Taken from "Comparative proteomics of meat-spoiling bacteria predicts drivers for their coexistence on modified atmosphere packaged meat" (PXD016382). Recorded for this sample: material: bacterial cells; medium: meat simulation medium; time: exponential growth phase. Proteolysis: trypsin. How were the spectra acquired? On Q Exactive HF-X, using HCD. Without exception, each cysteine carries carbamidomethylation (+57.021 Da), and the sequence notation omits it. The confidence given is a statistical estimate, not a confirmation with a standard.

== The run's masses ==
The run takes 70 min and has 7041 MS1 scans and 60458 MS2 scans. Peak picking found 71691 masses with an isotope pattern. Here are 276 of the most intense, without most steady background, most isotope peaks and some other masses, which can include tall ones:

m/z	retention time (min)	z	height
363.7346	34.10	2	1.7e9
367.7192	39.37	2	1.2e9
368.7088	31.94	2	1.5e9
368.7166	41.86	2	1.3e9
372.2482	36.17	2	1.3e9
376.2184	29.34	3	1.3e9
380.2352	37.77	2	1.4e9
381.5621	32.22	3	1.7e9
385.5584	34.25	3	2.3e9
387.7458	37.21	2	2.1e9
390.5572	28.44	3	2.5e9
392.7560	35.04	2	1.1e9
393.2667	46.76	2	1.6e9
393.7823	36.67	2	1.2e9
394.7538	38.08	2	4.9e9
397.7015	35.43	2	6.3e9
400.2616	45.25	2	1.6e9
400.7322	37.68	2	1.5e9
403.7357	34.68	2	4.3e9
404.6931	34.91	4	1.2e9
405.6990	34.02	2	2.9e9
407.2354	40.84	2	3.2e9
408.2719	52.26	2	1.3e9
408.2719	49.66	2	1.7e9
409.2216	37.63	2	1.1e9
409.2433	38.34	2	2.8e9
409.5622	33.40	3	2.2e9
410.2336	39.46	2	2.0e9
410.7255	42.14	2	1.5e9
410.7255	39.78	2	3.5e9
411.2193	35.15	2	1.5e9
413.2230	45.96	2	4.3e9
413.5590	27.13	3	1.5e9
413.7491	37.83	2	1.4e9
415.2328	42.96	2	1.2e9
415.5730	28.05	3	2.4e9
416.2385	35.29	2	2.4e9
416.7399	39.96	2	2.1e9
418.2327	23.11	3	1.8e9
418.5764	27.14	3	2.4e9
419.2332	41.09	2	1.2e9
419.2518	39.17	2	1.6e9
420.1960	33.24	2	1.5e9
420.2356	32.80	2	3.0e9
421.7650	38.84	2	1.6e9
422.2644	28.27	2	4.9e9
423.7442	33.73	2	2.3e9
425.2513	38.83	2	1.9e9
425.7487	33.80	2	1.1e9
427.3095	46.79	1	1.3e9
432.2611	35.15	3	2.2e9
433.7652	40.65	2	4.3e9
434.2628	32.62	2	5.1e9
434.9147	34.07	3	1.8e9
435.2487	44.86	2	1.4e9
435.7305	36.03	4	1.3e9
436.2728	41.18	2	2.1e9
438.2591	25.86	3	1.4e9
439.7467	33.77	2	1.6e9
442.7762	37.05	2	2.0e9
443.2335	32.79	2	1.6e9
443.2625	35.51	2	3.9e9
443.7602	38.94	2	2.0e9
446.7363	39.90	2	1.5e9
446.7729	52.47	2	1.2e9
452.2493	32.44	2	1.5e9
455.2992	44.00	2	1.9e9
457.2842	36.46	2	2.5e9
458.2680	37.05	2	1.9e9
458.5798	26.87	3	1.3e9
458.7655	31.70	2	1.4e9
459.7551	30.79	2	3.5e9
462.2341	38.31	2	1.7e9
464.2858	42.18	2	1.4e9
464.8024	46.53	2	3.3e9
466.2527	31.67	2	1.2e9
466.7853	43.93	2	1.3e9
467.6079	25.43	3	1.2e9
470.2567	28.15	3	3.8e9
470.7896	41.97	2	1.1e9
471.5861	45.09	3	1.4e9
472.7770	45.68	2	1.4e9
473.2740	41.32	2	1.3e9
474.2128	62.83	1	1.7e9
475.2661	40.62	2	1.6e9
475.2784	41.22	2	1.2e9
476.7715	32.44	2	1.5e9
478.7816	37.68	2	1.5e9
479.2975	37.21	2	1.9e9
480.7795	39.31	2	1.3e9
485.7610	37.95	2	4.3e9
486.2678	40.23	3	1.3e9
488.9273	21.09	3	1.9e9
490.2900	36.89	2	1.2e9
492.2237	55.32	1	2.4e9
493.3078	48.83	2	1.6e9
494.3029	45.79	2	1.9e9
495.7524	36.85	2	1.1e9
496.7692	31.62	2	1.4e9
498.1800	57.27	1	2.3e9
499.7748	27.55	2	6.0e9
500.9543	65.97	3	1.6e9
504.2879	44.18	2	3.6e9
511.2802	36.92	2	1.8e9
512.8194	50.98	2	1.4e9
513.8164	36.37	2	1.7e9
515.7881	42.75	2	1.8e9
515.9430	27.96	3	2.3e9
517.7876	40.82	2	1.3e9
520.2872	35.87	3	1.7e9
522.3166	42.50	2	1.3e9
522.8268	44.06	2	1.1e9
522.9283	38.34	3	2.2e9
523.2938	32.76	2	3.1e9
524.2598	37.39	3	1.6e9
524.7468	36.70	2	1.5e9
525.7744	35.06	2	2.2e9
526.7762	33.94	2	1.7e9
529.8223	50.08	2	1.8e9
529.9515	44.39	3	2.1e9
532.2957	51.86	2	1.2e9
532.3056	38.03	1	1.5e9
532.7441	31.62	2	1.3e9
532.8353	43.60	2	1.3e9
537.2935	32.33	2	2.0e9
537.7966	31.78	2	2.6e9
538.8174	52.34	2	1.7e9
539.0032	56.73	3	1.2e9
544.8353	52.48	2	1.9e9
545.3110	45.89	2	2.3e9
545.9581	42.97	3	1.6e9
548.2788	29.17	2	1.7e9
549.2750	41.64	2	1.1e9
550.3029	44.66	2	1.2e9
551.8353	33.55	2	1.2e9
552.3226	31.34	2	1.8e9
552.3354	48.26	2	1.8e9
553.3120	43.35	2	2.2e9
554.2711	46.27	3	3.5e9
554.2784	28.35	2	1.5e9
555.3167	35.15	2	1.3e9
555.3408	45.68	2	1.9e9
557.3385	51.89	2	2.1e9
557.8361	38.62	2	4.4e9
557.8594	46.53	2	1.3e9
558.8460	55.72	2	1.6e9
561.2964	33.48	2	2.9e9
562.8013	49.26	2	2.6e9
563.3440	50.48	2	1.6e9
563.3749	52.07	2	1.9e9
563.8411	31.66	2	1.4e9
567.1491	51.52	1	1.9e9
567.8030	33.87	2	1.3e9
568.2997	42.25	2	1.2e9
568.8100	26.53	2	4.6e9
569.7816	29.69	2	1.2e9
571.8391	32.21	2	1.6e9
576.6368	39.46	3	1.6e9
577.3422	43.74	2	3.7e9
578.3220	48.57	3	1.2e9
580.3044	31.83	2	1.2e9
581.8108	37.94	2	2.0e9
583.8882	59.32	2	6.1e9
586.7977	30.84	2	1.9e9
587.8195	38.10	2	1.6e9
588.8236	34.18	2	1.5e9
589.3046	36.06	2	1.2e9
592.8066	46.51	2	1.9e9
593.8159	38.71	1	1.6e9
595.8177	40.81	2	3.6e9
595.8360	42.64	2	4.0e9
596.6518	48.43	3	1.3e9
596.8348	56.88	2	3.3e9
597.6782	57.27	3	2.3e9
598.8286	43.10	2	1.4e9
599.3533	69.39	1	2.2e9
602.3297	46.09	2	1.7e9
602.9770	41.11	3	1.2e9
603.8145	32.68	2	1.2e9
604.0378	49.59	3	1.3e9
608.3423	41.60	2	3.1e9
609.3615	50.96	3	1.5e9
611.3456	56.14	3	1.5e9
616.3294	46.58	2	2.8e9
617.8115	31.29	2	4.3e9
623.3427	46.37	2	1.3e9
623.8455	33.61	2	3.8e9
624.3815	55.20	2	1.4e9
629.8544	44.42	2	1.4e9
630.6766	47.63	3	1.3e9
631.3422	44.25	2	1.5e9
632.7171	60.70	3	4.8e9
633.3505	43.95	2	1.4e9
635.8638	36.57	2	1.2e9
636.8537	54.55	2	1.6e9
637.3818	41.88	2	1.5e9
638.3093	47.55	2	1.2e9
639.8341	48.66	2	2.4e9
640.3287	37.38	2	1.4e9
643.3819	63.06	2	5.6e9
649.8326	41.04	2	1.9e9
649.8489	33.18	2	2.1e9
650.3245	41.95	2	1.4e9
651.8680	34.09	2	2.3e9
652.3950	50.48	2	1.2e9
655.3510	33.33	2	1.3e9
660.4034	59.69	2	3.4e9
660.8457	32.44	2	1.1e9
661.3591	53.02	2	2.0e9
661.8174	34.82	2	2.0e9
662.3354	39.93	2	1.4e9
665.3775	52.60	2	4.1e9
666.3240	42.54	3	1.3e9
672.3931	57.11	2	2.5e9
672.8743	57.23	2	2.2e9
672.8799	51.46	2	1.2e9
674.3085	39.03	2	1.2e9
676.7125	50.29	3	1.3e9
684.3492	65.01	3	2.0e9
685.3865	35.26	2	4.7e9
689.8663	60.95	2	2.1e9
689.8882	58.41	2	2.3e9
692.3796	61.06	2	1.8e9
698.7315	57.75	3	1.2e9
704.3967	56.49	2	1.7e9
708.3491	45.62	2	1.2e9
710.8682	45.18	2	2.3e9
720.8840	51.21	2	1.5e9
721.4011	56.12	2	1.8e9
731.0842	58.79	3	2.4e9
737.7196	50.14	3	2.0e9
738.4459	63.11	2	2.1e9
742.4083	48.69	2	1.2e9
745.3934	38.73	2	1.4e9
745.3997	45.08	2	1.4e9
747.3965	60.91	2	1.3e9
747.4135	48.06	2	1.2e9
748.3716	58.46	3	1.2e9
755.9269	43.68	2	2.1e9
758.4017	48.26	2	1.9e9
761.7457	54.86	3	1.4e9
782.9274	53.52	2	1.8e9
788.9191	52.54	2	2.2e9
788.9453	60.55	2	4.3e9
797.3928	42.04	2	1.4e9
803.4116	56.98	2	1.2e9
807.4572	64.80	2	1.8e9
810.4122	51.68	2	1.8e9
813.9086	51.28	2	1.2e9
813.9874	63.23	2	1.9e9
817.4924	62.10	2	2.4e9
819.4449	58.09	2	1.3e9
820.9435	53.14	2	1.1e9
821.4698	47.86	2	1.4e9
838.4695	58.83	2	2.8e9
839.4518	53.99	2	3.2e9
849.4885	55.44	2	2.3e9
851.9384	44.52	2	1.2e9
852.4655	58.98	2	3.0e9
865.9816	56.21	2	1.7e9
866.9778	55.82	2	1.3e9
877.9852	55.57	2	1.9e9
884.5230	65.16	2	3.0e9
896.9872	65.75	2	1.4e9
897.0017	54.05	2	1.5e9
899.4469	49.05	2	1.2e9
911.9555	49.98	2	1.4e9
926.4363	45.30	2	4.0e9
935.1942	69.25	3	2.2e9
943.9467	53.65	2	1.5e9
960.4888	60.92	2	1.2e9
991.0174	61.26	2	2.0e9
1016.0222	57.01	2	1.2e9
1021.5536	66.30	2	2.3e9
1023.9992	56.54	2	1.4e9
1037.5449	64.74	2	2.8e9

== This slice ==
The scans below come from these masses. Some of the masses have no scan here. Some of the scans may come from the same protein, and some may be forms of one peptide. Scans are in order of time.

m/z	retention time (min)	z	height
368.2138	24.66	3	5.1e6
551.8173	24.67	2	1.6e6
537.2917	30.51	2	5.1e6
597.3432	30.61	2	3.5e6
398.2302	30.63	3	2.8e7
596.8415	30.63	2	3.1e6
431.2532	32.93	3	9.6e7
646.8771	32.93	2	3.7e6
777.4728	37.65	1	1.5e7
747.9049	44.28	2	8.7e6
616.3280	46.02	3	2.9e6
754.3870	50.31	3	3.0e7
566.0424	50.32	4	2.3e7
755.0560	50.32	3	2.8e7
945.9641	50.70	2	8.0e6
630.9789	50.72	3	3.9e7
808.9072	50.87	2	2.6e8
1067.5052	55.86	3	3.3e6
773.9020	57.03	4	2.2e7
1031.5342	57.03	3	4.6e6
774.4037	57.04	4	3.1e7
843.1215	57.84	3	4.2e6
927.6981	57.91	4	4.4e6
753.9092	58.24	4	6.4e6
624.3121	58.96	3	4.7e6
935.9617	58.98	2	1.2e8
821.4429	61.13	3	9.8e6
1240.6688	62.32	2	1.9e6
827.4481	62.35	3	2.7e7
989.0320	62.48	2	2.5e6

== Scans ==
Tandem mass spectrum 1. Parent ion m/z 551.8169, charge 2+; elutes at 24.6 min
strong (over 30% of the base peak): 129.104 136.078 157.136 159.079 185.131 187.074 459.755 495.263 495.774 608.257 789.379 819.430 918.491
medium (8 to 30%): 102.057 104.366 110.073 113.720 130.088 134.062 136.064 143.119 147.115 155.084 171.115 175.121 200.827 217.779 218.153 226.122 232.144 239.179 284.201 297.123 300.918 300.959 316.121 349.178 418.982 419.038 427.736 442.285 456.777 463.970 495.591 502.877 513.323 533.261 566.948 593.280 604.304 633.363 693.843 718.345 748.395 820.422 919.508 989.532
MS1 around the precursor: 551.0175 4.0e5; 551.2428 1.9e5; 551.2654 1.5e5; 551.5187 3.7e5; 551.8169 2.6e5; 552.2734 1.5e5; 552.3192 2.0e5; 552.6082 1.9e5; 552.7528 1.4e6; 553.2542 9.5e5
Peak labels: {"y1+ +K": 147.115, "y6+": 633.363, "y7+ +D": 748.395, "y8+ +A": 819.430, "y9+ +V": 918.491, "y9++": 459.755, "y10+ +A": 989.532, "b2+ +IA": 185.131, "b3+ +V": 284.201, "y1-H2O+": 129.104, "y1-NH3+": 130.088, "a2+": 157.136, "imm E": 102.057}
Putative peptide: IAVADKASAEK
Chance of being right: 99%
Alternatives: none found

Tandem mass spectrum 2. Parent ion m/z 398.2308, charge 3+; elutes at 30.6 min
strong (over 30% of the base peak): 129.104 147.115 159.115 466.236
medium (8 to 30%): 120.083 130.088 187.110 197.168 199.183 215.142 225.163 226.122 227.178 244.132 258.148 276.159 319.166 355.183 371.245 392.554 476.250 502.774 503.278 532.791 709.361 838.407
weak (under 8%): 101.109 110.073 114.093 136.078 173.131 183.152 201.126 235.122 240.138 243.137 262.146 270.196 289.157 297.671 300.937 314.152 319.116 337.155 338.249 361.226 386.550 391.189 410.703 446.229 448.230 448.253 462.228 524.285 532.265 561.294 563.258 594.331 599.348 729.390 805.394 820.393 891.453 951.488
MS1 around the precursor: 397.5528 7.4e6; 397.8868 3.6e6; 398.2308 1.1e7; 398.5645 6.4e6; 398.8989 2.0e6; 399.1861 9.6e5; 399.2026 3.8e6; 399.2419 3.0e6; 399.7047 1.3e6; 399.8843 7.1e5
Peak labels: {"y1+ +K": 147.115, "y2+ +D": 262.146, "y3+ +G": 319.166, "y4+ +F": 466.236, "y5+ +K": 594.331, "y5++": 297.671, "y6+ +D": 709.361, "y6++": 355.183, "y7+ +E": 838.407, "y8+ +L": 951.488, "y8++": 476.250, "y9++ +I": 532.791, "b5+": 599.348, "y1-H2O+": 129.104, "y1-NH3+": 130.088, "y2-H2O+": 244.132, "y4-H2O+": 448.230, "y5-NH3++": 289.157, "y7-H2O+": 820.393, "y7-H2O++": 410.703, "y9-NH3++": 524.285, "b2-NH3+": 225.163, "b3-NH3+": 338.249, "a1+": 101.109, "parent-NH3+++": 392.554, "imm F": 120.083}
Putative peptide: KILEDKFGDK
Chance of being right: 99%
Alternatives: none found

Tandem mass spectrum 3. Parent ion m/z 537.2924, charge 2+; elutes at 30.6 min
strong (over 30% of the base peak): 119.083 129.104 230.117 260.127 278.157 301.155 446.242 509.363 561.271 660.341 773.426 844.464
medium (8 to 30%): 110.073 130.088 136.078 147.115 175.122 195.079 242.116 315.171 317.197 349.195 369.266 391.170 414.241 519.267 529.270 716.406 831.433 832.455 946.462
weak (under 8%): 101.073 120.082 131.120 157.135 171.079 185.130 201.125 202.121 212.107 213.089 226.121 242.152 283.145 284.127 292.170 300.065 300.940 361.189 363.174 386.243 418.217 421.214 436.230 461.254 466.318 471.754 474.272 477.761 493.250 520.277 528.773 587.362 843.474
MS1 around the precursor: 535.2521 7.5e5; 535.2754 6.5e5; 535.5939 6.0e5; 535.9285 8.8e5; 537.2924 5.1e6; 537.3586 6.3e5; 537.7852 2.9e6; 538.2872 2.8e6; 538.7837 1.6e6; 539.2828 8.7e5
Peak labels: {"y1+ +R": 175.122, "y3+ +AA": 317.197, "y4+ +E": 446.242, "y5+ +N[+0.9840]": 561.271, "y6+ +V": 660.341, "y7+ +L": 773.426, "y8+ +A": 844.464, "b2+ +TQ": 230.117, "b3+ +A": 301.155, "b4+ +L": 414.241, "y9-H2O++": 477.761, "b2-H2O+": 212.107, "b2-NH3+": 213.089, "b3-H2O+": 283.145, "b3-NH3+": 284.127, "a2+": 202.121, "a4+": 386.243, "parent-NH3++": 528.773, "internal-AL-CO": 157.135, "internal-AL": 185.130, "imm Q": 101.073}
Putative peptide: TQALVN[+0.9840]EAAR
Chance of being right: 99%
Alternatives: none found

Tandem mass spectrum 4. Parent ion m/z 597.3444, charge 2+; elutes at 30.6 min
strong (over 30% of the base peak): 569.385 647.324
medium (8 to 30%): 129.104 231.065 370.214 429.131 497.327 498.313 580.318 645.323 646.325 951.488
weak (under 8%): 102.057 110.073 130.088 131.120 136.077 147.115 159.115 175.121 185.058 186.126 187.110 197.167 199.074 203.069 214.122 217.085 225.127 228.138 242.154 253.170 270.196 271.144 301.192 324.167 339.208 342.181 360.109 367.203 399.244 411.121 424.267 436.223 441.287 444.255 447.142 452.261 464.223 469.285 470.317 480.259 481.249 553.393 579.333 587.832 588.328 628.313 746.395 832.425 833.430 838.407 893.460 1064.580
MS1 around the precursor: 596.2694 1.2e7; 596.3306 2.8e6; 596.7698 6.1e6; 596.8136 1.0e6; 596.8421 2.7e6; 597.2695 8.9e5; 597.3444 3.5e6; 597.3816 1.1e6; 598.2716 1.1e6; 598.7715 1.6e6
Peak labels: {"y1+ +K": 147.115, "y7+": 838.407, "y8+ +L": 951.488, "y9+ +I": 1064.580, "y1-NH3+": 130.088, "parent-H2O++": 587.832, "parent-NH3++": 588.328}
Putative peptide: KILEDKFGDK with an M+1 precursor
Chance of being right: 55%
Alternatives: none found

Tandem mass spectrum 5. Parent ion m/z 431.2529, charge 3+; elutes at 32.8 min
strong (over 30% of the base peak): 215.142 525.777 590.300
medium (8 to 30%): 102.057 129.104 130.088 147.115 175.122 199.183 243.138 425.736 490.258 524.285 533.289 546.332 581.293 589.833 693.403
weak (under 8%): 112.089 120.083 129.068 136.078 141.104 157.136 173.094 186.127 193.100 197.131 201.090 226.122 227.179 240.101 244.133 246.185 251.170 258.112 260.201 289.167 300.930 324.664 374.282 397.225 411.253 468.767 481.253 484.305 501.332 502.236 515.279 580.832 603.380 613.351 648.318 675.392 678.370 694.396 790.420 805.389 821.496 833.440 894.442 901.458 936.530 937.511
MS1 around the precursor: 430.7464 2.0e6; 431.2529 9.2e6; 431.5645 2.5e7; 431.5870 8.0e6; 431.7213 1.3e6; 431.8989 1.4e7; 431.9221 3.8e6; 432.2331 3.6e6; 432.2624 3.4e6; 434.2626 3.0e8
Peak labels: {"y1+ +K": 147.115, "y2+ +V": 246.185, "y3+ +K": 374.282, "y5+ +GD": 546.332, "y6+ +F": 693.403, "y7+ +K": 821.496, "y7++": 411.253, "y8+ +D": 936.530, "y8++": 468.767, "y9++ +E": 533.289, "y10++ +L": 589.833, "b2+ +IL": 227.179, "y1-H2O+": 129.104, "y1-NH3+": 130.088, "y6-H2O+": 675.392, "y9-H2O++": 524.285, "y10-H2O++": 580.832, "b9-NH3++": 515.279, "a2+": 199.183, "imm E": 102.057, "imm F": 120.083}
Putative peptide: ILEDKFGDKVK
Chance of being right: 99%
Alternatives: none found

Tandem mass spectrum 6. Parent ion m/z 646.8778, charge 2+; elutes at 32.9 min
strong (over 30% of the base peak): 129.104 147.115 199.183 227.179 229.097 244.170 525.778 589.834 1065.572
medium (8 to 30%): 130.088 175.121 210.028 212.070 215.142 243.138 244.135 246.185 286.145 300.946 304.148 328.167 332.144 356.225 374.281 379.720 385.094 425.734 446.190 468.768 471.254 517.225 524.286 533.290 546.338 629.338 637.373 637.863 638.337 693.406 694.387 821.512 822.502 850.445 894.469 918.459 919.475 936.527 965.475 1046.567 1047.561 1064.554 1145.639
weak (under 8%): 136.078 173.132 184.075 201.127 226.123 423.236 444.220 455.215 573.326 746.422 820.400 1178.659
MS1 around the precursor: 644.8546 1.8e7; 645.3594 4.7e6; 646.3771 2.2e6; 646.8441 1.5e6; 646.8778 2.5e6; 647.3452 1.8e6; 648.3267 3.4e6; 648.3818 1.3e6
Peak labels: {"y1+ +K": 147.115, "y2+ +V": 246.185, "y3+ +K": 374.281, "y5+ +GD": 546.338, "y6+ +F": 693.406, "y8+ +DK": 936.527, "y8++": 468.768, "y9+ +E": 1065.572, "y9++": 533.290, "y10+ +L": 1178.659, "y10++": 589.834, "b2+ +IL": 227.179, "b3+ +E": 356.225, "b4+ +D": 471.254, "b6+ +KF": 746.422, "b9+ +GDK": 1046.567, "b10+ +V": 1145.639, "b10++": 573.326, "y1-H2O+": 129.104, "y1-NH3+": 130.088, "y9-H2O+": 1047.561, "y9-H2O++": 524.286, "a2+": 199.183, "parent-H2O++": 637.373, "parent-NH3++": 637.863, "internal-LE-CO": 215.142, "internal-LE": 243.138, "internal-DK": 244.135}
Putative peptide: ILEDKFGDKVK with an M+1 precursor
Chance of being right: 99%
Alternatives: none found

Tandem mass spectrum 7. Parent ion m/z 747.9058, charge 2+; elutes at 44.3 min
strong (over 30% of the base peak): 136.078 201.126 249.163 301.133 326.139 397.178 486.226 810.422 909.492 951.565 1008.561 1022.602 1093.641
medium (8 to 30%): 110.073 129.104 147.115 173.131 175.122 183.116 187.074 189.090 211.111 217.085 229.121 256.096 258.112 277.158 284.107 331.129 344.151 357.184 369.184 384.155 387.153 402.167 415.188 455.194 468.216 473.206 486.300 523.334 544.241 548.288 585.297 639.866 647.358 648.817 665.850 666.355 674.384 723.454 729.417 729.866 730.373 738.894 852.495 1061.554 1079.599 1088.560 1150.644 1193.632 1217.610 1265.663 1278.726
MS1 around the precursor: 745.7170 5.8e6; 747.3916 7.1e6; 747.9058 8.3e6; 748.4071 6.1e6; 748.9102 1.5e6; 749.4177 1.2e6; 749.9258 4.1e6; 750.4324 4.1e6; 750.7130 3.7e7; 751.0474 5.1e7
Peak labels: {"y1+ +K": 147.115, "y4+ +TFK": 523.334, "y6+ +SL": 723.454, "y7+ +E": 852.495, "y8+ +V": 951.565, "y9+ +A": 1022.602, "y10+ +A": 1093.641, "y13+ +GGA": 1278.726, "y13++": 639.866, "b2+ +DT": 217.085, "b4+ +GG": 331.129, "b5+ +A": 402.167, "b6+ +A": 473.206, "b7+ +A": 544.241, "y1-H2O+": 129.104, "b3-H2O+": 256.096, "b5-H2O+": 384.155, "b6-H2O+": 455.194, "b14-H2O++": 665.850, "a2+": 189.090, "parent-H2O++": 738.894, "b14-H2O++ iso1": 666.355}
Putative peptide: DTGGAAAVESLTFKK
Chance of being right: 99%
Alternatives: none found
Probable second peptide in the scan: EVDAAVVYVNASTR/2 at m/z 747.39, with y1+ 175.122, b2+ 229.121, b3+ 344.151, b4+ 415.188, b5+ 486.226, y5+ 548.288, b6+ 585.297, y6+ 647.358, y7+ 810.422, y8+ 909.492, y9+ 1008.561, y10+ 1079.599, y11+ 1150.644, y12+ 1265.663

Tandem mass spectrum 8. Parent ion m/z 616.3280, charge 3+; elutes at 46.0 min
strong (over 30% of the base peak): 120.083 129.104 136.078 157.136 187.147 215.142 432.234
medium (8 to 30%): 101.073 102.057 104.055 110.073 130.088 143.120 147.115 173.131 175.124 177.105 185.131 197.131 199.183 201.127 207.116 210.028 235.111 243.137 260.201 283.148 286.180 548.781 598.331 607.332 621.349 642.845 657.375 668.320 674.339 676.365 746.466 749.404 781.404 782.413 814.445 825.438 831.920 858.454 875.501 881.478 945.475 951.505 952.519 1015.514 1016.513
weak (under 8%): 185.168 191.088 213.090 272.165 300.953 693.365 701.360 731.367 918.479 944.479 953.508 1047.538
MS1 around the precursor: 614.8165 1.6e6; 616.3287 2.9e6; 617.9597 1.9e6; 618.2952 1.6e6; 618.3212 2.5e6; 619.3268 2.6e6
Peak labels: {"y1+ +K": 147.115, "y6+": 749.404, "y12++": 674.339, "y13++ +N": 731.367, "b2+ +AL": 185.131, "b3+ +S": 272.165, "y1-H2O+": 129.104, "y1-NH3+": 130.088, "b7-H2O+": 693.365, "a2+": 157.136, "imm F": 120.083}
Putative peptide: ALSLNPDVDTASRPFDK with an M+1 precursor
Chance of being right: 80%
Alternatives: none found

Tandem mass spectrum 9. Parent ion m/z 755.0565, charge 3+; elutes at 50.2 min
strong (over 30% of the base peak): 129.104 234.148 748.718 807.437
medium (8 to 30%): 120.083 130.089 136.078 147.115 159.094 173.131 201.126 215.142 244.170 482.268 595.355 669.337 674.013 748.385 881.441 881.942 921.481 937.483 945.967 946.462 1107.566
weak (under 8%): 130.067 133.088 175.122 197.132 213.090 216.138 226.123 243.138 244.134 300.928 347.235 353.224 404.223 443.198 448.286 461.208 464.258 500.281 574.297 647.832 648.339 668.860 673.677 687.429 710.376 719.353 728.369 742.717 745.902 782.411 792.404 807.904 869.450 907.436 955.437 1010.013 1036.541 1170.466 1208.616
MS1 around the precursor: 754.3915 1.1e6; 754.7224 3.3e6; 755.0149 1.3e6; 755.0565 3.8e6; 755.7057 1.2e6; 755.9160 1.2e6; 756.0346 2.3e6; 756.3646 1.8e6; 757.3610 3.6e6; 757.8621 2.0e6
Peak labels: {"y1+ +K": 147.115, "y2+ +S": 234.148, "y3+ +I": 347.235, "y4+ +T": 448.286, "y5+ +F": 595.355, "y6+ +D": 710.376, "y7+ +P": 807.437, "y7++": 404.223, "y8+ +N": 921.481, "y9+ +W": 1107.566, "y10+ +T": 1208.616, "y11++ +K": 668.860, "y13++ +YD": 807.904, "y14++ +F": 881.441, "y15++ +E": 945.967, "y16++ +K": 1010.013, "y16+++": 673.677, "b2+ +EL": 243.138, "b4+ +KE": 500.281, "b14++": 907.436, "y1-H2O+": 129.104, "y1-NH3+": 130.089, "y2-H2O+": 216.138, "b3-H2O+": 353.224, "b4-H2O+": 482.268, "b6-H2O+": 792.404, "b11-NH3++": 719.353, "a2+": 215.142, "parent-H2O+++": 748.385, "parent-NH3+++": 748.718, "internal-IS-CO": 173.131, "internal-IS": 201.126, "internal-PD": 213.090, "internal-DK": 244.134, "internal-PDFT": 461.208, "internal-PDFTI": 574.297, "imm F": 120.083, "imm Y": 136.078, "imm W": 159.094, "y16+++ iso1": 674.013, "y14++ iso1": 881.942, "y15++ iso1": 946.462}
Putative peptide: ELKEFYDKTWNPDFTISK with an M+2 precursor
Chance of being right: 99%
Alternatives: none found

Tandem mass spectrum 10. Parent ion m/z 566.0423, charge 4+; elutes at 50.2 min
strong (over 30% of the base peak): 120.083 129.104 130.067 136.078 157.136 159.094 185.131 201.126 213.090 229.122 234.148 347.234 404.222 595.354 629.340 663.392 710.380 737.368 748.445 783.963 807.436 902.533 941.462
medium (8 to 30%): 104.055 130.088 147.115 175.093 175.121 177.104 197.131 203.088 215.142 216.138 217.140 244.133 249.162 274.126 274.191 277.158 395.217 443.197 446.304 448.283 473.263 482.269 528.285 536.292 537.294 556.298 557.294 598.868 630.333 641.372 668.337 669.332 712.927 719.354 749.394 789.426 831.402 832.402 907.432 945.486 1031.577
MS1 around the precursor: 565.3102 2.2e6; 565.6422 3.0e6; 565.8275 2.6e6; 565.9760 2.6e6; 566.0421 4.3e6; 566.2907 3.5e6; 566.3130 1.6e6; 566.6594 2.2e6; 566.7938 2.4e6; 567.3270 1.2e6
Peak labels: {"y1+ +K": 147.115, "y2+ +S": 234.148, "y3+ +I": 347.234, "y4+ +T": 448.283, "y5+ +F": 595.354, "y6+ +D": 710.380, "y7+ +P": 807.436, "y7++": 404.222, "b14++": 907.432, "y1-H2O+": 129.104, "y1-NH3+": 130.088, "y2-H2O+": 216.138, "y7-H2O+": 789.426, "y7-H2O++": 395.217, "b4-H2O+": 482.269, "b5-H2O+": 629.340, "b11-NH3++": 719.354, "a2+": 215.142, "imm F": 120.083, "imm Y": 136.078, "imm W": 159.094}
Putative peptide: ELKEFYDKTWNPDFTISK
Chance of being right: 90%
Alternatives: none found

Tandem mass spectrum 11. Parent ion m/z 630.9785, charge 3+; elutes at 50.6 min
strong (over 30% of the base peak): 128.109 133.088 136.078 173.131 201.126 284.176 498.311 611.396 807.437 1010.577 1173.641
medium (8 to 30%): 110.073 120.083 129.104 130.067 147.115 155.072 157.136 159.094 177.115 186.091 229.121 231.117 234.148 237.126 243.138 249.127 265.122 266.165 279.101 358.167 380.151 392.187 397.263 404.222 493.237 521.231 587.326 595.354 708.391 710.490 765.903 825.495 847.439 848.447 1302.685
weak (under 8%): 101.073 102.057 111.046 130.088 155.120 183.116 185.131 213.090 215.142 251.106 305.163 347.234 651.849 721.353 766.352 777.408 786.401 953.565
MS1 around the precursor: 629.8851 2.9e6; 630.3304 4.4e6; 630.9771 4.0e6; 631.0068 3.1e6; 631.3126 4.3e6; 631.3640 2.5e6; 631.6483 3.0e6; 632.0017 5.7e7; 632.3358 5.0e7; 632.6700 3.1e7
Relative to scan 10, the neutral mass is about 370.23 Da lighter. Recurring here: that scan's y1+, y2+, y3+, y5+, y7+ and y7++.
Peak labels: {"y1+ +K": 147.115, "y2+ +S": 234.148, "y3+ +I": 347.234, "y5+ +FT": 595.354, "y7+ +PD": 807.437, "y7++": 404.222, "y1-H2O+": 129.104, "y1-NH3+": 130.088, "b6-H2O+": 766.352, "a1+": 102.057, "a2+": 249.127, "imm F": 120.083, "imm Y": 136.078, "imm W": 159.094}
Putative peptide: EFYDKTWNPDFTISK
Chance of being right: 90%
Alternatives: none found

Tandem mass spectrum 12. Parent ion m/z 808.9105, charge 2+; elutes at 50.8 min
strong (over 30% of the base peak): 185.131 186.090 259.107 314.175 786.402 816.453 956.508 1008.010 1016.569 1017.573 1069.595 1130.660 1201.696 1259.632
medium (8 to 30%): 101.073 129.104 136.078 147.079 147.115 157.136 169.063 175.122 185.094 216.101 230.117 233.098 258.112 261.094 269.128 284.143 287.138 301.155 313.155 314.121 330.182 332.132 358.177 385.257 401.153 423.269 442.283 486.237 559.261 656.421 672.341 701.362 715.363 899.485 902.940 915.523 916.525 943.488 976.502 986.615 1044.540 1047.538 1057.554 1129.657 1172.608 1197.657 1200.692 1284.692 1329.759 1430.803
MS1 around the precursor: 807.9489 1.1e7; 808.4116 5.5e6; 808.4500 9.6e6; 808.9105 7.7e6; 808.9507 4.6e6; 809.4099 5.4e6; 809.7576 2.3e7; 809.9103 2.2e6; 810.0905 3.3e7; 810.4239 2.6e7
Peak labels: {"y1+ +K": 147.115, "y3+ +YL": 423.269, "y5+ +YD": 701.362, "y7+ +EL": 943.488, "y8+ +T": 1044.540, "y9+ +Q": 1172.608, "y10+ +S": 1259.632, "b3+ +SGN": 259.107, "b4+ +V": 358.177, "y1-H2O+": 129.104, "a4+": 330.182, "imm Q": 101.073, "imm Y": 136.078}
Putative peptide: SGNVSQTELYDYLK
Chance of being right: 90%
Alternatives: none found
Probable second peptide in the scan: EMASQLGLARPWEQ/2 at m/z 808.40, with y1+ 147.079, b2+ 261.094, b3+ 332.132, y4+ 559.261, y5+ 715.363, y6+ 786.402, y7+ 899.485, y8+ 956.508, b10+ 1057.554, y9+ 1069.595, y10+ 1197.657, y11+ 1284.692

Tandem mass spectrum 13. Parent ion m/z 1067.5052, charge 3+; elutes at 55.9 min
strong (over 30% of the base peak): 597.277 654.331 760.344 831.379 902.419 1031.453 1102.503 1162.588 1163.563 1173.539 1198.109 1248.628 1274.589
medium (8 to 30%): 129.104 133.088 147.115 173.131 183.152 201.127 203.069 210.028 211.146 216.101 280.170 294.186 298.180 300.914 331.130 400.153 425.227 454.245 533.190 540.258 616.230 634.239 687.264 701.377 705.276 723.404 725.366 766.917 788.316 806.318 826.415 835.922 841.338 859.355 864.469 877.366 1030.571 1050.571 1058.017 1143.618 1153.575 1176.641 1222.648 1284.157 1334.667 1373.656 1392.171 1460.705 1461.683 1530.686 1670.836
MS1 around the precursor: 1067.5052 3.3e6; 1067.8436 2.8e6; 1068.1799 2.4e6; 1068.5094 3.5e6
Peak labels: {"y1+ +K": 147.115, "y2+ +F": 294.186, "y3+ +M": 425.227, "y4+ +D": 540.258, "y5+ +G": 597.277, "y6+ +Y": 760.344, "y7+ +A": 831.379, "y8+ +A": 902.419, "y9+ +E": 1031.453, "y10+ +A": 1102.503, "y11+ +A": 1173.539, "y12+ +T": 1274.589, "y13+ +V": 1373.656, "y14+ +S": 1460.705, "y16+ +PL": 1670.836, "y16++": 835.922, "y23++": 1162.588, "y24++ +A": 1198.109, "y25++ +T": 1248.628, "y26++ +A": 1284.157, "y27++ +T": 1334.667, "y28++ +D": 1392.171, "b2+ +SD": 203.069, "b5+ +SQD": 533.190, "b6+ +T": 634.239, "b7+ +A": 705.276, "b8+ +T": 806.318, "b9+ +A": 877.366, "b16+": 1530.686, "y1-H2O+": 129.104, "y23-H2O++": 1153.575, "b4-H2O+": 400.153, "b6-H2O+": 616.230, "b7-H2O+": 687.264, "b8-H2O+": 788.316, "b9-H2O+": 859.355, "internal-LS-CO": 173.131, "internal-PL-CO": 183.152, "internal-LS": 201.127, "internal-PL": 211.146, "internal-SQ": 216.101, "internal-PLS-H2O": 280.170, "internal-PLS": 298.180, "internal-DSQ": 331.130, "internal-PNGGK": 454.245}
Putative peptide: SDSQDTATAPNGGKAEPLSVTAAEAAYGDMFK
Chance of being right: 90%
Alternatives: none found

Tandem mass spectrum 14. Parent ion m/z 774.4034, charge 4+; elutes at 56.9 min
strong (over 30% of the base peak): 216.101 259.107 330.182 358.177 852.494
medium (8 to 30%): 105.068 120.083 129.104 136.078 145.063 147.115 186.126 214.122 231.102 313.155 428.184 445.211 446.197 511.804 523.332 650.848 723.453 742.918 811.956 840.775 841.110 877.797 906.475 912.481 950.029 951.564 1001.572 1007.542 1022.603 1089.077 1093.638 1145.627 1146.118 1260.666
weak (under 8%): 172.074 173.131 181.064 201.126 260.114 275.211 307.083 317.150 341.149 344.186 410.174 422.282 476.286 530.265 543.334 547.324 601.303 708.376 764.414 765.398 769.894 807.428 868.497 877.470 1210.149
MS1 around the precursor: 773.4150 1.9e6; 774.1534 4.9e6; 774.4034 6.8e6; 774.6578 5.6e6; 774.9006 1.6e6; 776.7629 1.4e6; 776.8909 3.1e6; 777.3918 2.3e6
Peak labels: {"y1+ +K": 147.115, "y2+ +K": 275.211, "y3+ +F": 422.282, "y4+ +T": 523.332, "y6+ +SL": 723.453, "y7+ +E": 852.494, "y8+ +V": 951.564, "y8++": 476.286, "y9+ +A": 1022.603, "y9++": 511.804, "y10+ +A": 1093.638, "y10++": 547.324, "y16++": 811.956, "y17++ +L": 868.497, "y18++ +Y": 950.029, "y19++ +D": 1007.542, "y20++ +Y": 1089.077, "y21++ +L": 1145.627, "y22++ +E": 1210.149, "y23++ +T": 1260.666, "y23+++": 840.775, "y25+++ +SQ": 912.481, "b2+ +SG": 145.063, "b3+ +N": 259.107, "b4+ +V": 358.177, "b5+ +S": 445.211, "y1-H2O+": 129.104, "b4-NH3+": 341.149, "b5-NH3+": 428.184, "a4+": 330.182, "internal-GN": 172.074, "internal-SL-CO": 173.131, "internal-NV-CO": 186.126, "internal-SL": 201.126, "internal-NV": 214.122, "internal-SQ": 216.101, "internal-TE": 231.102, "internal-SQT": 317.150, "internal-TEL": 344.186, "internal-SQTE": 446.197, "imm F": 120.083, "imm Y": 136.078, "y23+++ iso1": 841.110}
Putative peptide: SGNVSQTELYDYLKDTGGAAAVESLTFKK with an M+2 precursor
Chance of being right: 98%
Alternatives: none found

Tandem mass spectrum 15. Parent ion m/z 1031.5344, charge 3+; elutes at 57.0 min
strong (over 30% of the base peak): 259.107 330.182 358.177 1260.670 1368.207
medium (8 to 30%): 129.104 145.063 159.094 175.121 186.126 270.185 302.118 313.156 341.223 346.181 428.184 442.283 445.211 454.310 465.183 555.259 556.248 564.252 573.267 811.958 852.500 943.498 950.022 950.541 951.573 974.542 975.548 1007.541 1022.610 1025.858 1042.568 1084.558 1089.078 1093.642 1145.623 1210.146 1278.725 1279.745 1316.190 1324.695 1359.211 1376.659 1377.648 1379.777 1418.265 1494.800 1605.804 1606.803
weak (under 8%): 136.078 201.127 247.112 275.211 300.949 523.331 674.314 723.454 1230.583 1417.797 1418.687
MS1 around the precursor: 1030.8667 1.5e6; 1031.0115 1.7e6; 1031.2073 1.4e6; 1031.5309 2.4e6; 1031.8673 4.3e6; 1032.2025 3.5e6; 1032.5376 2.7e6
Against scan 7, the neutral mass is about 1597.78 Da heavier. Recurring here: scan 7's y4+, y6+, y7+, y8+, y9+, y10+ and y13+.
Peak labels: {"y2+ +KK": 275.211, "y4+ +TF": 523.331, "y6+ +SL": 723.454, "y7+ +E": 852.500, "y8+ +V": 951.573, "y9+ +A": 1022.610, "y10+ +A": 1093.642, "y13+ +GGA": 1278.725, "y14+ +T": 1379.777, "y15+ +D": 1494.800, "y16++ +K": 811.958, "y18++ +YL": 950.022, "y19++ +D": 1007.541, "y20++ +Y": 1089.078, "y21++ +L": 1145.623, "y22++ +E": 1210.146, "y23++ +T": 1260.670, "y24++ +Q": 1324.695, "y25++ +S": 1368.207, "b2+ +SG": 145.063, "b3+ +N": 259.107, "b4+ +V": 358.177, "b5+ +S": 445.211, "b6+ +Q": 573.267, "b7+ +T": 674.314, "y1-H2O+": 129.104, "y24-NH3++": 1316.190, "y25-H2O++": 1359.211, "b5-NH3+": 428.184, "b6-H2O+": 555.259, "b6-NH3+": 556.248, "a4+": 330.182, "parent-NH3+++": 1025.858, "internal-SL": 201.127, "imm Y": 136.078}
Putative peptide: SGNVSQTELYDYLKDTGGAAAVESLTFKK
Chance of being right: 99%
Alternatives: none found

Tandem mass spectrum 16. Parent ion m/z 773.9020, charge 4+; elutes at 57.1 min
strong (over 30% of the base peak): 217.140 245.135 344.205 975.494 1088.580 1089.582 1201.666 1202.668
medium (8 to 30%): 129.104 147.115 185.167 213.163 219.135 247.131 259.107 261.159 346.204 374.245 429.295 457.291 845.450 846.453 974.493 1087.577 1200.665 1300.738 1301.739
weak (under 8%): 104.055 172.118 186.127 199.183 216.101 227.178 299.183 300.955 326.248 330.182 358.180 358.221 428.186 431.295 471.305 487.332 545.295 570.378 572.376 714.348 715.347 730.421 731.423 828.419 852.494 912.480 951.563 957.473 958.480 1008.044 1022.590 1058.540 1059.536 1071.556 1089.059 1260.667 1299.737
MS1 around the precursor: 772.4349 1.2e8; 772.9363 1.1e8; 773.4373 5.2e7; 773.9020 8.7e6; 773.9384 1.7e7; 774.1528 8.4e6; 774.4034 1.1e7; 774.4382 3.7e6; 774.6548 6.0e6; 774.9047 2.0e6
Same neutral mass as scan 15, at another charge and at about the same time. The peaks in common include that scan's b3+, b4+, y7+, y8+ and y23++.
Peak labels: {"y1+ +K": 147.115, "y7+": 852.494, "y8+ +V": 951.563, "y23++": 1260.667, "y25+++ +SQ": 912.480, "b3+ +SGN": 259.107, "b4+ +V": 358.180, "y1-H2O+": 129.104, "b5-NH3+": 428.186, "a4+": 330.182}
Putative peptide: SGNVSQTELYDYLKDTGGAAAVESLTFKK
Chance of being right: 90%
Alternatives: none found
Probable second peptide in the scan: MLVIIEDNELLNK/2 at m/z 772.44, with b2+ 245.135, y2+ 261.159, b3+ 344.205, y3+ 374.245, b4+ 457.291, y4+ 487.332, b5+ 570.378, y6+ 730.421, y7+ 845.450, y8+ 974.493, y9+ 1087.577, y10+ 1200.665, y11+ 1299.737

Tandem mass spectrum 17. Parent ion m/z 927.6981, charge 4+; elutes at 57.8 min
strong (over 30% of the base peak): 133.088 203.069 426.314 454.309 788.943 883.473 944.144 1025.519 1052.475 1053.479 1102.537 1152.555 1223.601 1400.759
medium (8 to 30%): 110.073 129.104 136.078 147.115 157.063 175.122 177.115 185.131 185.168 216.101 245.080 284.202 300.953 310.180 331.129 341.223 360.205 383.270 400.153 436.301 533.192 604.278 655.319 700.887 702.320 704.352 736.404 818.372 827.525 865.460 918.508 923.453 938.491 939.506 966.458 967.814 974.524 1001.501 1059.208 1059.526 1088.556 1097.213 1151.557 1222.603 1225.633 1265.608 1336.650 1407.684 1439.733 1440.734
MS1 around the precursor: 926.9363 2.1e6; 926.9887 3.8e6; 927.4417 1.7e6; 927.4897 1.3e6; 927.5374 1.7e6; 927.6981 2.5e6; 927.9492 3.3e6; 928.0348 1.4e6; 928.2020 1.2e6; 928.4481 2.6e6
Peak labels: {"y1+ +K": 147.115, "y2+ +Y": 310.180, "y9+": 1102.537, "y10+ +Y": 1265.608, "y11+ +A": 1336.650, "y12+ +A": 1407.684, "y12++": 704.352, "y20++": 1088.556, "y27+++": 944.144, "y28+++ +A": 967.814, "y29+++ +T": 1001.501, "y32+++ +DTA": 1097.213, "b2+ +SD": 203.069, "b5+ +SQD": 533.192, "y1-H2O+": 129.104, "b4-H2O+": 400.153, "internal-DSQ": 331.129, "imm Y": 136.078}
Putative peptide: SDSQDTATAPN[+0.9840]GGKAEPLSVTAAEAAYGDMFKDVYK with an M+1 precursor
Chance of being right: 75%
Alternatives: SDSQDTATAPNGGKAEPLSVTAAEAAYGDMFKDVYK with an M+2 precursor, 15%
A deamidated peptide is hard to tell from a heavier isotope of the unmodified one.

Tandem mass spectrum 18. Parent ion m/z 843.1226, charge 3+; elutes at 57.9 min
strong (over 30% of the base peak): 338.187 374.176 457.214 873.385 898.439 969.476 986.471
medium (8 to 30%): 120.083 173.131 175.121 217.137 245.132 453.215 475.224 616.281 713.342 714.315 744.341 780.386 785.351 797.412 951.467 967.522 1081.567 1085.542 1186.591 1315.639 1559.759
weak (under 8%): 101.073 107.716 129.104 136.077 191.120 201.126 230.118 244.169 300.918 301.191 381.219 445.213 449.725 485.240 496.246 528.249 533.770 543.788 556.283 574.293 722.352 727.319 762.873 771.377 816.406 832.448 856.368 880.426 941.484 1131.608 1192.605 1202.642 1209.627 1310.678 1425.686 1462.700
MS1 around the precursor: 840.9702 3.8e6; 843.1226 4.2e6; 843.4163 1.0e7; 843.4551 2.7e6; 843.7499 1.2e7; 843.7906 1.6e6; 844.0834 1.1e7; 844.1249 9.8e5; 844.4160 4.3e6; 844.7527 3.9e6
Peak labels: {"y3+ +AYK": 381.219, "y4+ +D": 496.246, "y7+ +TSI": 797.412, "y9+ +GI": 967.522, "y10+ +N": 1081.567, "y11+ +Q": 1209.627, "y12+ +T": 1310.678, "y1-H2O+": 129.104, "y7-NH3+": 780.386, "y11-NH3+": 1192.605, "b8-NH3+": 816.406, "b11-H2O++": 543.788, "a1+": 101.073, "imm Y": 136.077}
Putative peptide: QYGGKDALLSALTQNGITSIDAYK
Chance of being right: 90%
Alternatives: none found

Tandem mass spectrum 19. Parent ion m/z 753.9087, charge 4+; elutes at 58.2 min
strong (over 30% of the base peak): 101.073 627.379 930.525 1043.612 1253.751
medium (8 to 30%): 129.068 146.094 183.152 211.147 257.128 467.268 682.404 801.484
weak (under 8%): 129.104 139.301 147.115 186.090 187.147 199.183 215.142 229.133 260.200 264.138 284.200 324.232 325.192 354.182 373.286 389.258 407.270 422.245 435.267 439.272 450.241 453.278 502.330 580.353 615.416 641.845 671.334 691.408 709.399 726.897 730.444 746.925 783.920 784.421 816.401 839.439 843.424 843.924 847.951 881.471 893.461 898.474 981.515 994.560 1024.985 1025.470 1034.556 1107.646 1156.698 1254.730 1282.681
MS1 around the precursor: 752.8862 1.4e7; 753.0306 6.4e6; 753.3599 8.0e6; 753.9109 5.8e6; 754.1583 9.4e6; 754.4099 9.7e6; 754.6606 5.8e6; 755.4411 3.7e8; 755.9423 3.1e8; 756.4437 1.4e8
Peak labels: {"y3+ +TLR": 389.258, "y8+": 981.515, "y11+ +TSI": 1282.681, "y11++": 641.845, "y13++ +GI": 726.897, "y14++ +N": 783.920, "y15++ +Q": 847.951, "y16++ +T": 898.474, "y15-NH3++": 839.439, "b8-NH3+": 816.401, "a1+": 101.073, "a2+": 264.138, "y14++ iso1": 784.421}
Putative peptide: QYGGKDALLSALTQNGITSIDAYKDTLR
Chance of being right: 90%
Alternatives: none found

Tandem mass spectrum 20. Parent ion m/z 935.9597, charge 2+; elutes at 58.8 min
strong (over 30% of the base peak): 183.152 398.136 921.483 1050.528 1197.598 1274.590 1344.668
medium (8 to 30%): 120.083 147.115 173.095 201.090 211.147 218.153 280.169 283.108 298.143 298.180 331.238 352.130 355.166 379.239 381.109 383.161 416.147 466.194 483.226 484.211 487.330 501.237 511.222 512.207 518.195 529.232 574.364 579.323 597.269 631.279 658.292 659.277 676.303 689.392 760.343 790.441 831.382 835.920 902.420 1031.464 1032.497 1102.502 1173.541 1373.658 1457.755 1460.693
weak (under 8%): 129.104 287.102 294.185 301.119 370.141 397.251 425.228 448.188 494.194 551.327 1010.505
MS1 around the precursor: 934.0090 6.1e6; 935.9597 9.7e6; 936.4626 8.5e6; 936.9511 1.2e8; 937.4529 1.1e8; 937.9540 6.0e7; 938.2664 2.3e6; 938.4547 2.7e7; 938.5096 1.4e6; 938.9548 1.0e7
Against scan 13, this peptide measures about 1329.59 Da lighter. Recurring here: that scan's y8+, y9+, y10+, y11+, y12+, y13+, y14+ and y16++. Shifted by that mass: scan 13's b16+ to 201.090 (b2+ here).
Peak labels: {"y1+ +K": 147.115, "y2+ +F": 294.185, "y3+ +M": 425.228, "y6+ +YGD": 760.343, "y7+ +A": 831.382, "y8+ +A": 902.420, "y9+ +E": 1031.464, "y10+ +A": 1102.502, "y11+ +A": 1173.541, "y12+ +T": 1274.590, "y13+ +V": 1373.658, "y14+ +S": 1460.693, "y16++ +PL": 835.920, "b2+ +AE": 201.090, "b3+ +P": 298.143, "y1-H2O+": 129.104, "b6-H2O+": 579.323, "a2+": 173.095, "internal-PLS-H2O": 280.169, "internal-PLS": 298.180, "internal-PLSV": 397.251, "imm F": 120.083}
Putative peptide: AEPLSVTAAEAAYGDMFK
Chance of being right: 99%
Alternatives: none found

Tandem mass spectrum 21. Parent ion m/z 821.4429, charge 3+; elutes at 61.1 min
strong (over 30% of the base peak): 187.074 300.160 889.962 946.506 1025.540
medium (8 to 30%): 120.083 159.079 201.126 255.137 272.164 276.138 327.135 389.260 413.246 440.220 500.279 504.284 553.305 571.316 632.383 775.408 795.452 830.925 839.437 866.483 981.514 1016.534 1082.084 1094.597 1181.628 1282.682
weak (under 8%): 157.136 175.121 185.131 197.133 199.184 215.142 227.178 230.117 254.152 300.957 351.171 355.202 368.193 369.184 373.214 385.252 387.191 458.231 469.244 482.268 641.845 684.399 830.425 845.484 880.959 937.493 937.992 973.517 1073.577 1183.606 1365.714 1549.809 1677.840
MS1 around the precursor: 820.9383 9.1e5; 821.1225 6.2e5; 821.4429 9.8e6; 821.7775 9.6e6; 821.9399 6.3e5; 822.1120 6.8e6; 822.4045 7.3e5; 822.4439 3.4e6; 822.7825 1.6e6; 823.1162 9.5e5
Compared with scan 19, the neutral mass is about 550.30 Da lighter. Recurring here: scan 19's y3+, y8+, y11+ and y11++.
Peak labels: {"y1+ +R": 175.121, "y3+ +TL": 389.260, "y4+ +D": 504.284, "y5+ +K": 632.383, "y6+ +Y": 795.452, "y7+ +A": 866.483, "y8+ +D": 981.514, "y9+ +I": 1094.597, "y10+ +S": 1181.628, "y11+ +T": 1282.682, "y11++": 641.845, "y14+ +N[-17.0265]GI": 1549.809, "y14++": 775.408, "y15++ +Q": 839.437, "y16++ +T": 889.962, "y17++ +L": 946.506, "y19++ +SA": 1025.540, "y20++ +L": 1082.084, "b2+ +DA": 187.074, "b3+ +L": 300.160, "b4+ +L": 413.246, "b5+ +S": 500.279, "b6+ +A": 571.316, "b7+ +L": 684.399, "y15-H2O++": 830.425, "y15-NH3++": 830.925, "y16-H2O++": 880.959, "y17-H2O++": 937.493, "y17-NH3++": 937.992, "y18-NH3++": 973.517, "y19-H2O++": 1016.534, "y20-NH3++": 1073.577, "b5-H2O+": 482.268, "b6-H2O+": 553.305, "a2+": 159.079, "a3+": 272.164, "a4+": 385.252, "internal-AL-CO": 157.136, "internal-AL": 185.131, "internal-LT-H2O": 197.133, "internal-LL-CO": 199.184, "internal-LS": 201.126, "internal-LT": 215.142, "internal-LL": 227.178, "internal-TQ": 230.117, "internal-TQN[-17.0265]": 327.135, "internal-N[-17.0265]GIT": 369.184, "internal-SALT": 373.214, "internal-SIDA": 387.191, "internal-LTQN[-17.0265]": 440.220}
Putative peptide: DALLSALTQN[-17.0265]GITSIDAYKDTLR
Chance of being right: 70%
Alternatives: none found

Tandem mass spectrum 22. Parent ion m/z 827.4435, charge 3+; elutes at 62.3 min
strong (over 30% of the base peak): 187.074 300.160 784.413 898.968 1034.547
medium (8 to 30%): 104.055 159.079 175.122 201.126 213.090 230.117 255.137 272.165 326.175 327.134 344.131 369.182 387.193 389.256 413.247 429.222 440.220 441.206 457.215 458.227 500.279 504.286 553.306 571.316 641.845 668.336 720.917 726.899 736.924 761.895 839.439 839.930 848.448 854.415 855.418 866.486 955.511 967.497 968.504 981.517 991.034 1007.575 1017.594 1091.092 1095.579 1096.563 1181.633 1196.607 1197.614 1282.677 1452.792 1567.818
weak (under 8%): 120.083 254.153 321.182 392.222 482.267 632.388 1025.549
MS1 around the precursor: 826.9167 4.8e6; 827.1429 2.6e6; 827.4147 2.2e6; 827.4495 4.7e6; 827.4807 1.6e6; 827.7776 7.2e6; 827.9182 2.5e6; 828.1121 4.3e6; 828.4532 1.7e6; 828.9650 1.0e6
Relative to scan 19, this peptide measures about 532.30 Da lighter. The peaks in common include scan 19's y3+, y8+, y11+, y11++ and y13++.
Peak labels: {"y1+ +R": 175.122, "y3+ +TL": 389.256, "y4+ +D": 504.286, "y5+ +K": 632.388, "y7+ +AY": 866.486, "y8+ +D": 981.517, "y10+ +SI": 1181.633, "y11+ +T": 1282.677, "y11++": 641.845, "y13+ +GI": 1452.792, "y13++": 726.899, "y14+ +N[+0.9840]": 1567.818, "y14++": 784.413, "y15++ +Q": 848.448, "y16++ +T": 898.968, "y17++ +L": 955.511, "y18++ +A": 991.034, "y19++ +S": 1034.547, "y20++ +L": 1091.092, "b2+ +DA": 187.074, "b3+ +L": 300.160, "b4+ +L": 413.247, "b5+ +S": 500.279, "b6+ +A": 571.316, "y15-H2O++": 839.439, "y15-NH3++": 839.930, "y19-H2O++": 1025.549, "b5-H2O+": 482.267, "b6-H2O+": 553.306, "a2+": 159.079, "a3+": 272.165, "internal-LS": 201.126, "internal-TQ": 230.117, "internal-N[+0.9840]GIT": 387.193}
Putative peptide: DALLSALTQN[+0.9840]GITSIDAYKDTLR
Chance of being right: 99%
Alternatives: none found

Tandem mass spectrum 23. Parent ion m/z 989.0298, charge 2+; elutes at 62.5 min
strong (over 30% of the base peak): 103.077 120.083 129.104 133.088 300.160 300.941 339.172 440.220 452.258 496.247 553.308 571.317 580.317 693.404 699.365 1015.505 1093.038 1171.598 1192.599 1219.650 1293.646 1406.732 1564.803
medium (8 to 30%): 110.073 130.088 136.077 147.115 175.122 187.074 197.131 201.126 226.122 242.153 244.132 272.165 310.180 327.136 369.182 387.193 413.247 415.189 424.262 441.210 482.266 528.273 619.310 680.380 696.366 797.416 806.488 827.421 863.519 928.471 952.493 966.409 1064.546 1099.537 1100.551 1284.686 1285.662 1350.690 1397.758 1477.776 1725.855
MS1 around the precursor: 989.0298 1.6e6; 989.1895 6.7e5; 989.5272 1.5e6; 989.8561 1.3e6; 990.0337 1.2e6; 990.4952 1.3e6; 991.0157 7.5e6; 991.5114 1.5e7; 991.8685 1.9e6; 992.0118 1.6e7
Relative to scan 22, this peptide measures about 503.26 Da lighter. Recurring here: scan 22's b2+, b3+, b4+ and b6+. Moved by the same mass: scan 22's y14+ to 1064.546 (y10+ here).
Peak labels: {"y1+ +K": 147.115, "y2+ +Y": 310.180, "y4+ +DA": 496.247, "y6+ +SI": 696.366, "y7+ +T": 797.416, "y10+ +N[-17.0265]GI": 1064.546, "y11+ +Q": 1192.599, "y12+ +T": 1293.646, "y13+ +L": 1406.732, "y14+ +A": 1477.776, "y15+ +S": 1564.803, "b2+ +DA": 187.074, "b3+ +L": 300.160, "b4+ +L": 413.247, "b6+ +SA": 571.317, "y1-H2O+": 129.104, "y1-NH3+": 130.088, "b5-H2O+": 482.266, "b6-H2O+": 553.308, "a3+": 272.165, "internal-TQN[-17.0265]": 327.136, "internal-N[-17.0265]GIT": 369.182, "internal-SIDA": 387.193, "internal-LTQN[-17.0265]": 440.220, "imm Y": 136.077}
Putative peptide: DALLSALTQN[-17.0265]GITSIDAYK
Chance of being right: 65%
Alternatives: DALLSALTQ[-17.0265]NGITSIDAYK, 5%
Too few site-determining ions to place the modification firmly.

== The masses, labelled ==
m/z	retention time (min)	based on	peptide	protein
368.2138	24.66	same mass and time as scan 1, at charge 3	IAVADKASAEK	peptidylprolyl isomerase (A0A1D2KYS8)
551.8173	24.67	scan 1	IAVADKASAEK	peptidylprolyl isomerase (A0A1D2KYS8)
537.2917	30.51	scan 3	TQALVN[+0.9840]EAAR	peptidylprolyl isomerase (A0A1D2KYS8)
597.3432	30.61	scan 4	KILEDKFGDK with an M+1 precursor (uncertain)	peptidylprolyl isomerase (A0A1D2KYS8), if the peptide is right
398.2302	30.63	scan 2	KILEDKFGDK	peptidylprolyl isomerase (A0A1D2KYS8)
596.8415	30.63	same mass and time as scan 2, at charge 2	KILEDKFGDK	peptidylprolyl isomerase (A0A1D2KYS8)
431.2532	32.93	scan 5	ILEDKFGDKVK	peptidylprolyl isomerase (A0A1D2KYS8)
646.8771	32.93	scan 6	ILEDKFGDKVK with an M+1 precursor	peptidylprolyl isomerase (A0A1D2KYS8)
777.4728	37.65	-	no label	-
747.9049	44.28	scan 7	DTGGAAAVESLTFKK	peptidylprolyl isomerase (A0A1D2KYS8)
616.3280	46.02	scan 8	ALSLNPDVDTASRPFDK with an M+1 precursor (uncertain)	fabF, if the peptide is right
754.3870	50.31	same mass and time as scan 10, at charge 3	ELKEFYDKTWNPDFTISK	peptidylprolyl isomerase (A0A1D2KYS8)
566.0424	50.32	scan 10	ELKEFYDKTWNPDFTISK	peptidylprolyl isomerase (A0A1D2KYS8)
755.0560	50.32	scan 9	ELKEFYDKTWNPDFTISK with an M+2 precursor	peptidylprolyl isomerase (A0A1D2KYS8)
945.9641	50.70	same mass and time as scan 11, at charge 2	EFYDKTWNPDFTISK	peptidylprolyl isomerase (A0A1D2KYS8)
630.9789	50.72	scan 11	EFYDKTWNPDFTISK	peptidylprolyl isomerase (A0A1D2KYS8)
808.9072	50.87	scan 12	SGNVSQTELYDYLK	peptidylprolyl isomerase (A0A1D2KYS8)
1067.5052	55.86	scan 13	SDSQDTATAPNGGKAEPLSVTAAEAAYGDMFK	peptidylprolyl isomerase (A0A1D2KYS8)
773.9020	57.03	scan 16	SGNVSQTELYDYLKDTGGAAAVESLTFKK	peptidylprolyl isomerase (A0A1D2KYS8)
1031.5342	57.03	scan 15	SGNVSQTELYDYLKDTGGAAAVESLTFKK	peptidylprolyl isomerase (A0A1D2KYS8)
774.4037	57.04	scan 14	SGNVSQTELYDYLKDTGGAAAVESLTFKK with an M+2 precursor	peptidylprolyl isomerase (A0A1D2KYS8)
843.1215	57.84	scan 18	QYGGKDALLSALTQNGITSIDAYK	peptidylprolyl isomerase (A0A1D2KYS8)
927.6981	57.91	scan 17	SDSQDTATAPN[+0.9840]GGKAEPLSVTAAEAAYGDMFKDVYK with an M+1 precursor (uncertain)	peptidylprolyl isomerase (A0A1D2KYS8)
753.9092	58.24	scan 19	QYGGKDALLSALTQNGITSIDAYKDTLR	peptidylprolyl isomerase (A0A1D2KYS8)
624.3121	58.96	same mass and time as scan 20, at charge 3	AEPLSVTAAEAAYGDMFK	peptidylprolyl isomerase (A0A1D2KYS8)
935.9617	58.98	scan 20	AEPLSVTAAEAAYGDMFK	peptidylprolyl isomerase (A0A1D2KYS8)
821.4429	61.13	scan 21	DALLSALTQN[-17.0265]GITSIDAYKDTLR (uncertain)	peptidylprolyl isomerase (A0A1D2KYS8), if the peptide is right
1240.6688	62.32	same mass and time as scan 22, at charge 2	DALLSALTQN[+0.9840]GITSIDAYKDTLR	peptidylprolyl isomerase (A0A1D2KYS8)
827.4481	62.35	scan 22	DALLSALTQN[+0.9840]GITSIDAYKDTLR	peptidylprolyl isomerase (A0A1D2KYS8)
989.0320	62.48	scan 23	DALLSALTQN[-17.0265]GITSIDAYK (uncertain)	peptidylprolyl isomerase (A0A1D2KYS8), if the peptide is right

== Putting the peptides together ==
- Scans 1, 2, 3, 5, 6, 7, 9, 10, 11, 12, 13, 14, 15, 16, 17, 18, 19, 20 and 22: 15 peptides of peptidylprolyl isomerase (BTBSAS_90081, A0A1D2KYS8). These scans cover residues 39-78, 92-129, 138-166 and 183-218 of its 305 residues. Scans 4, 21 and 23 may belong here too.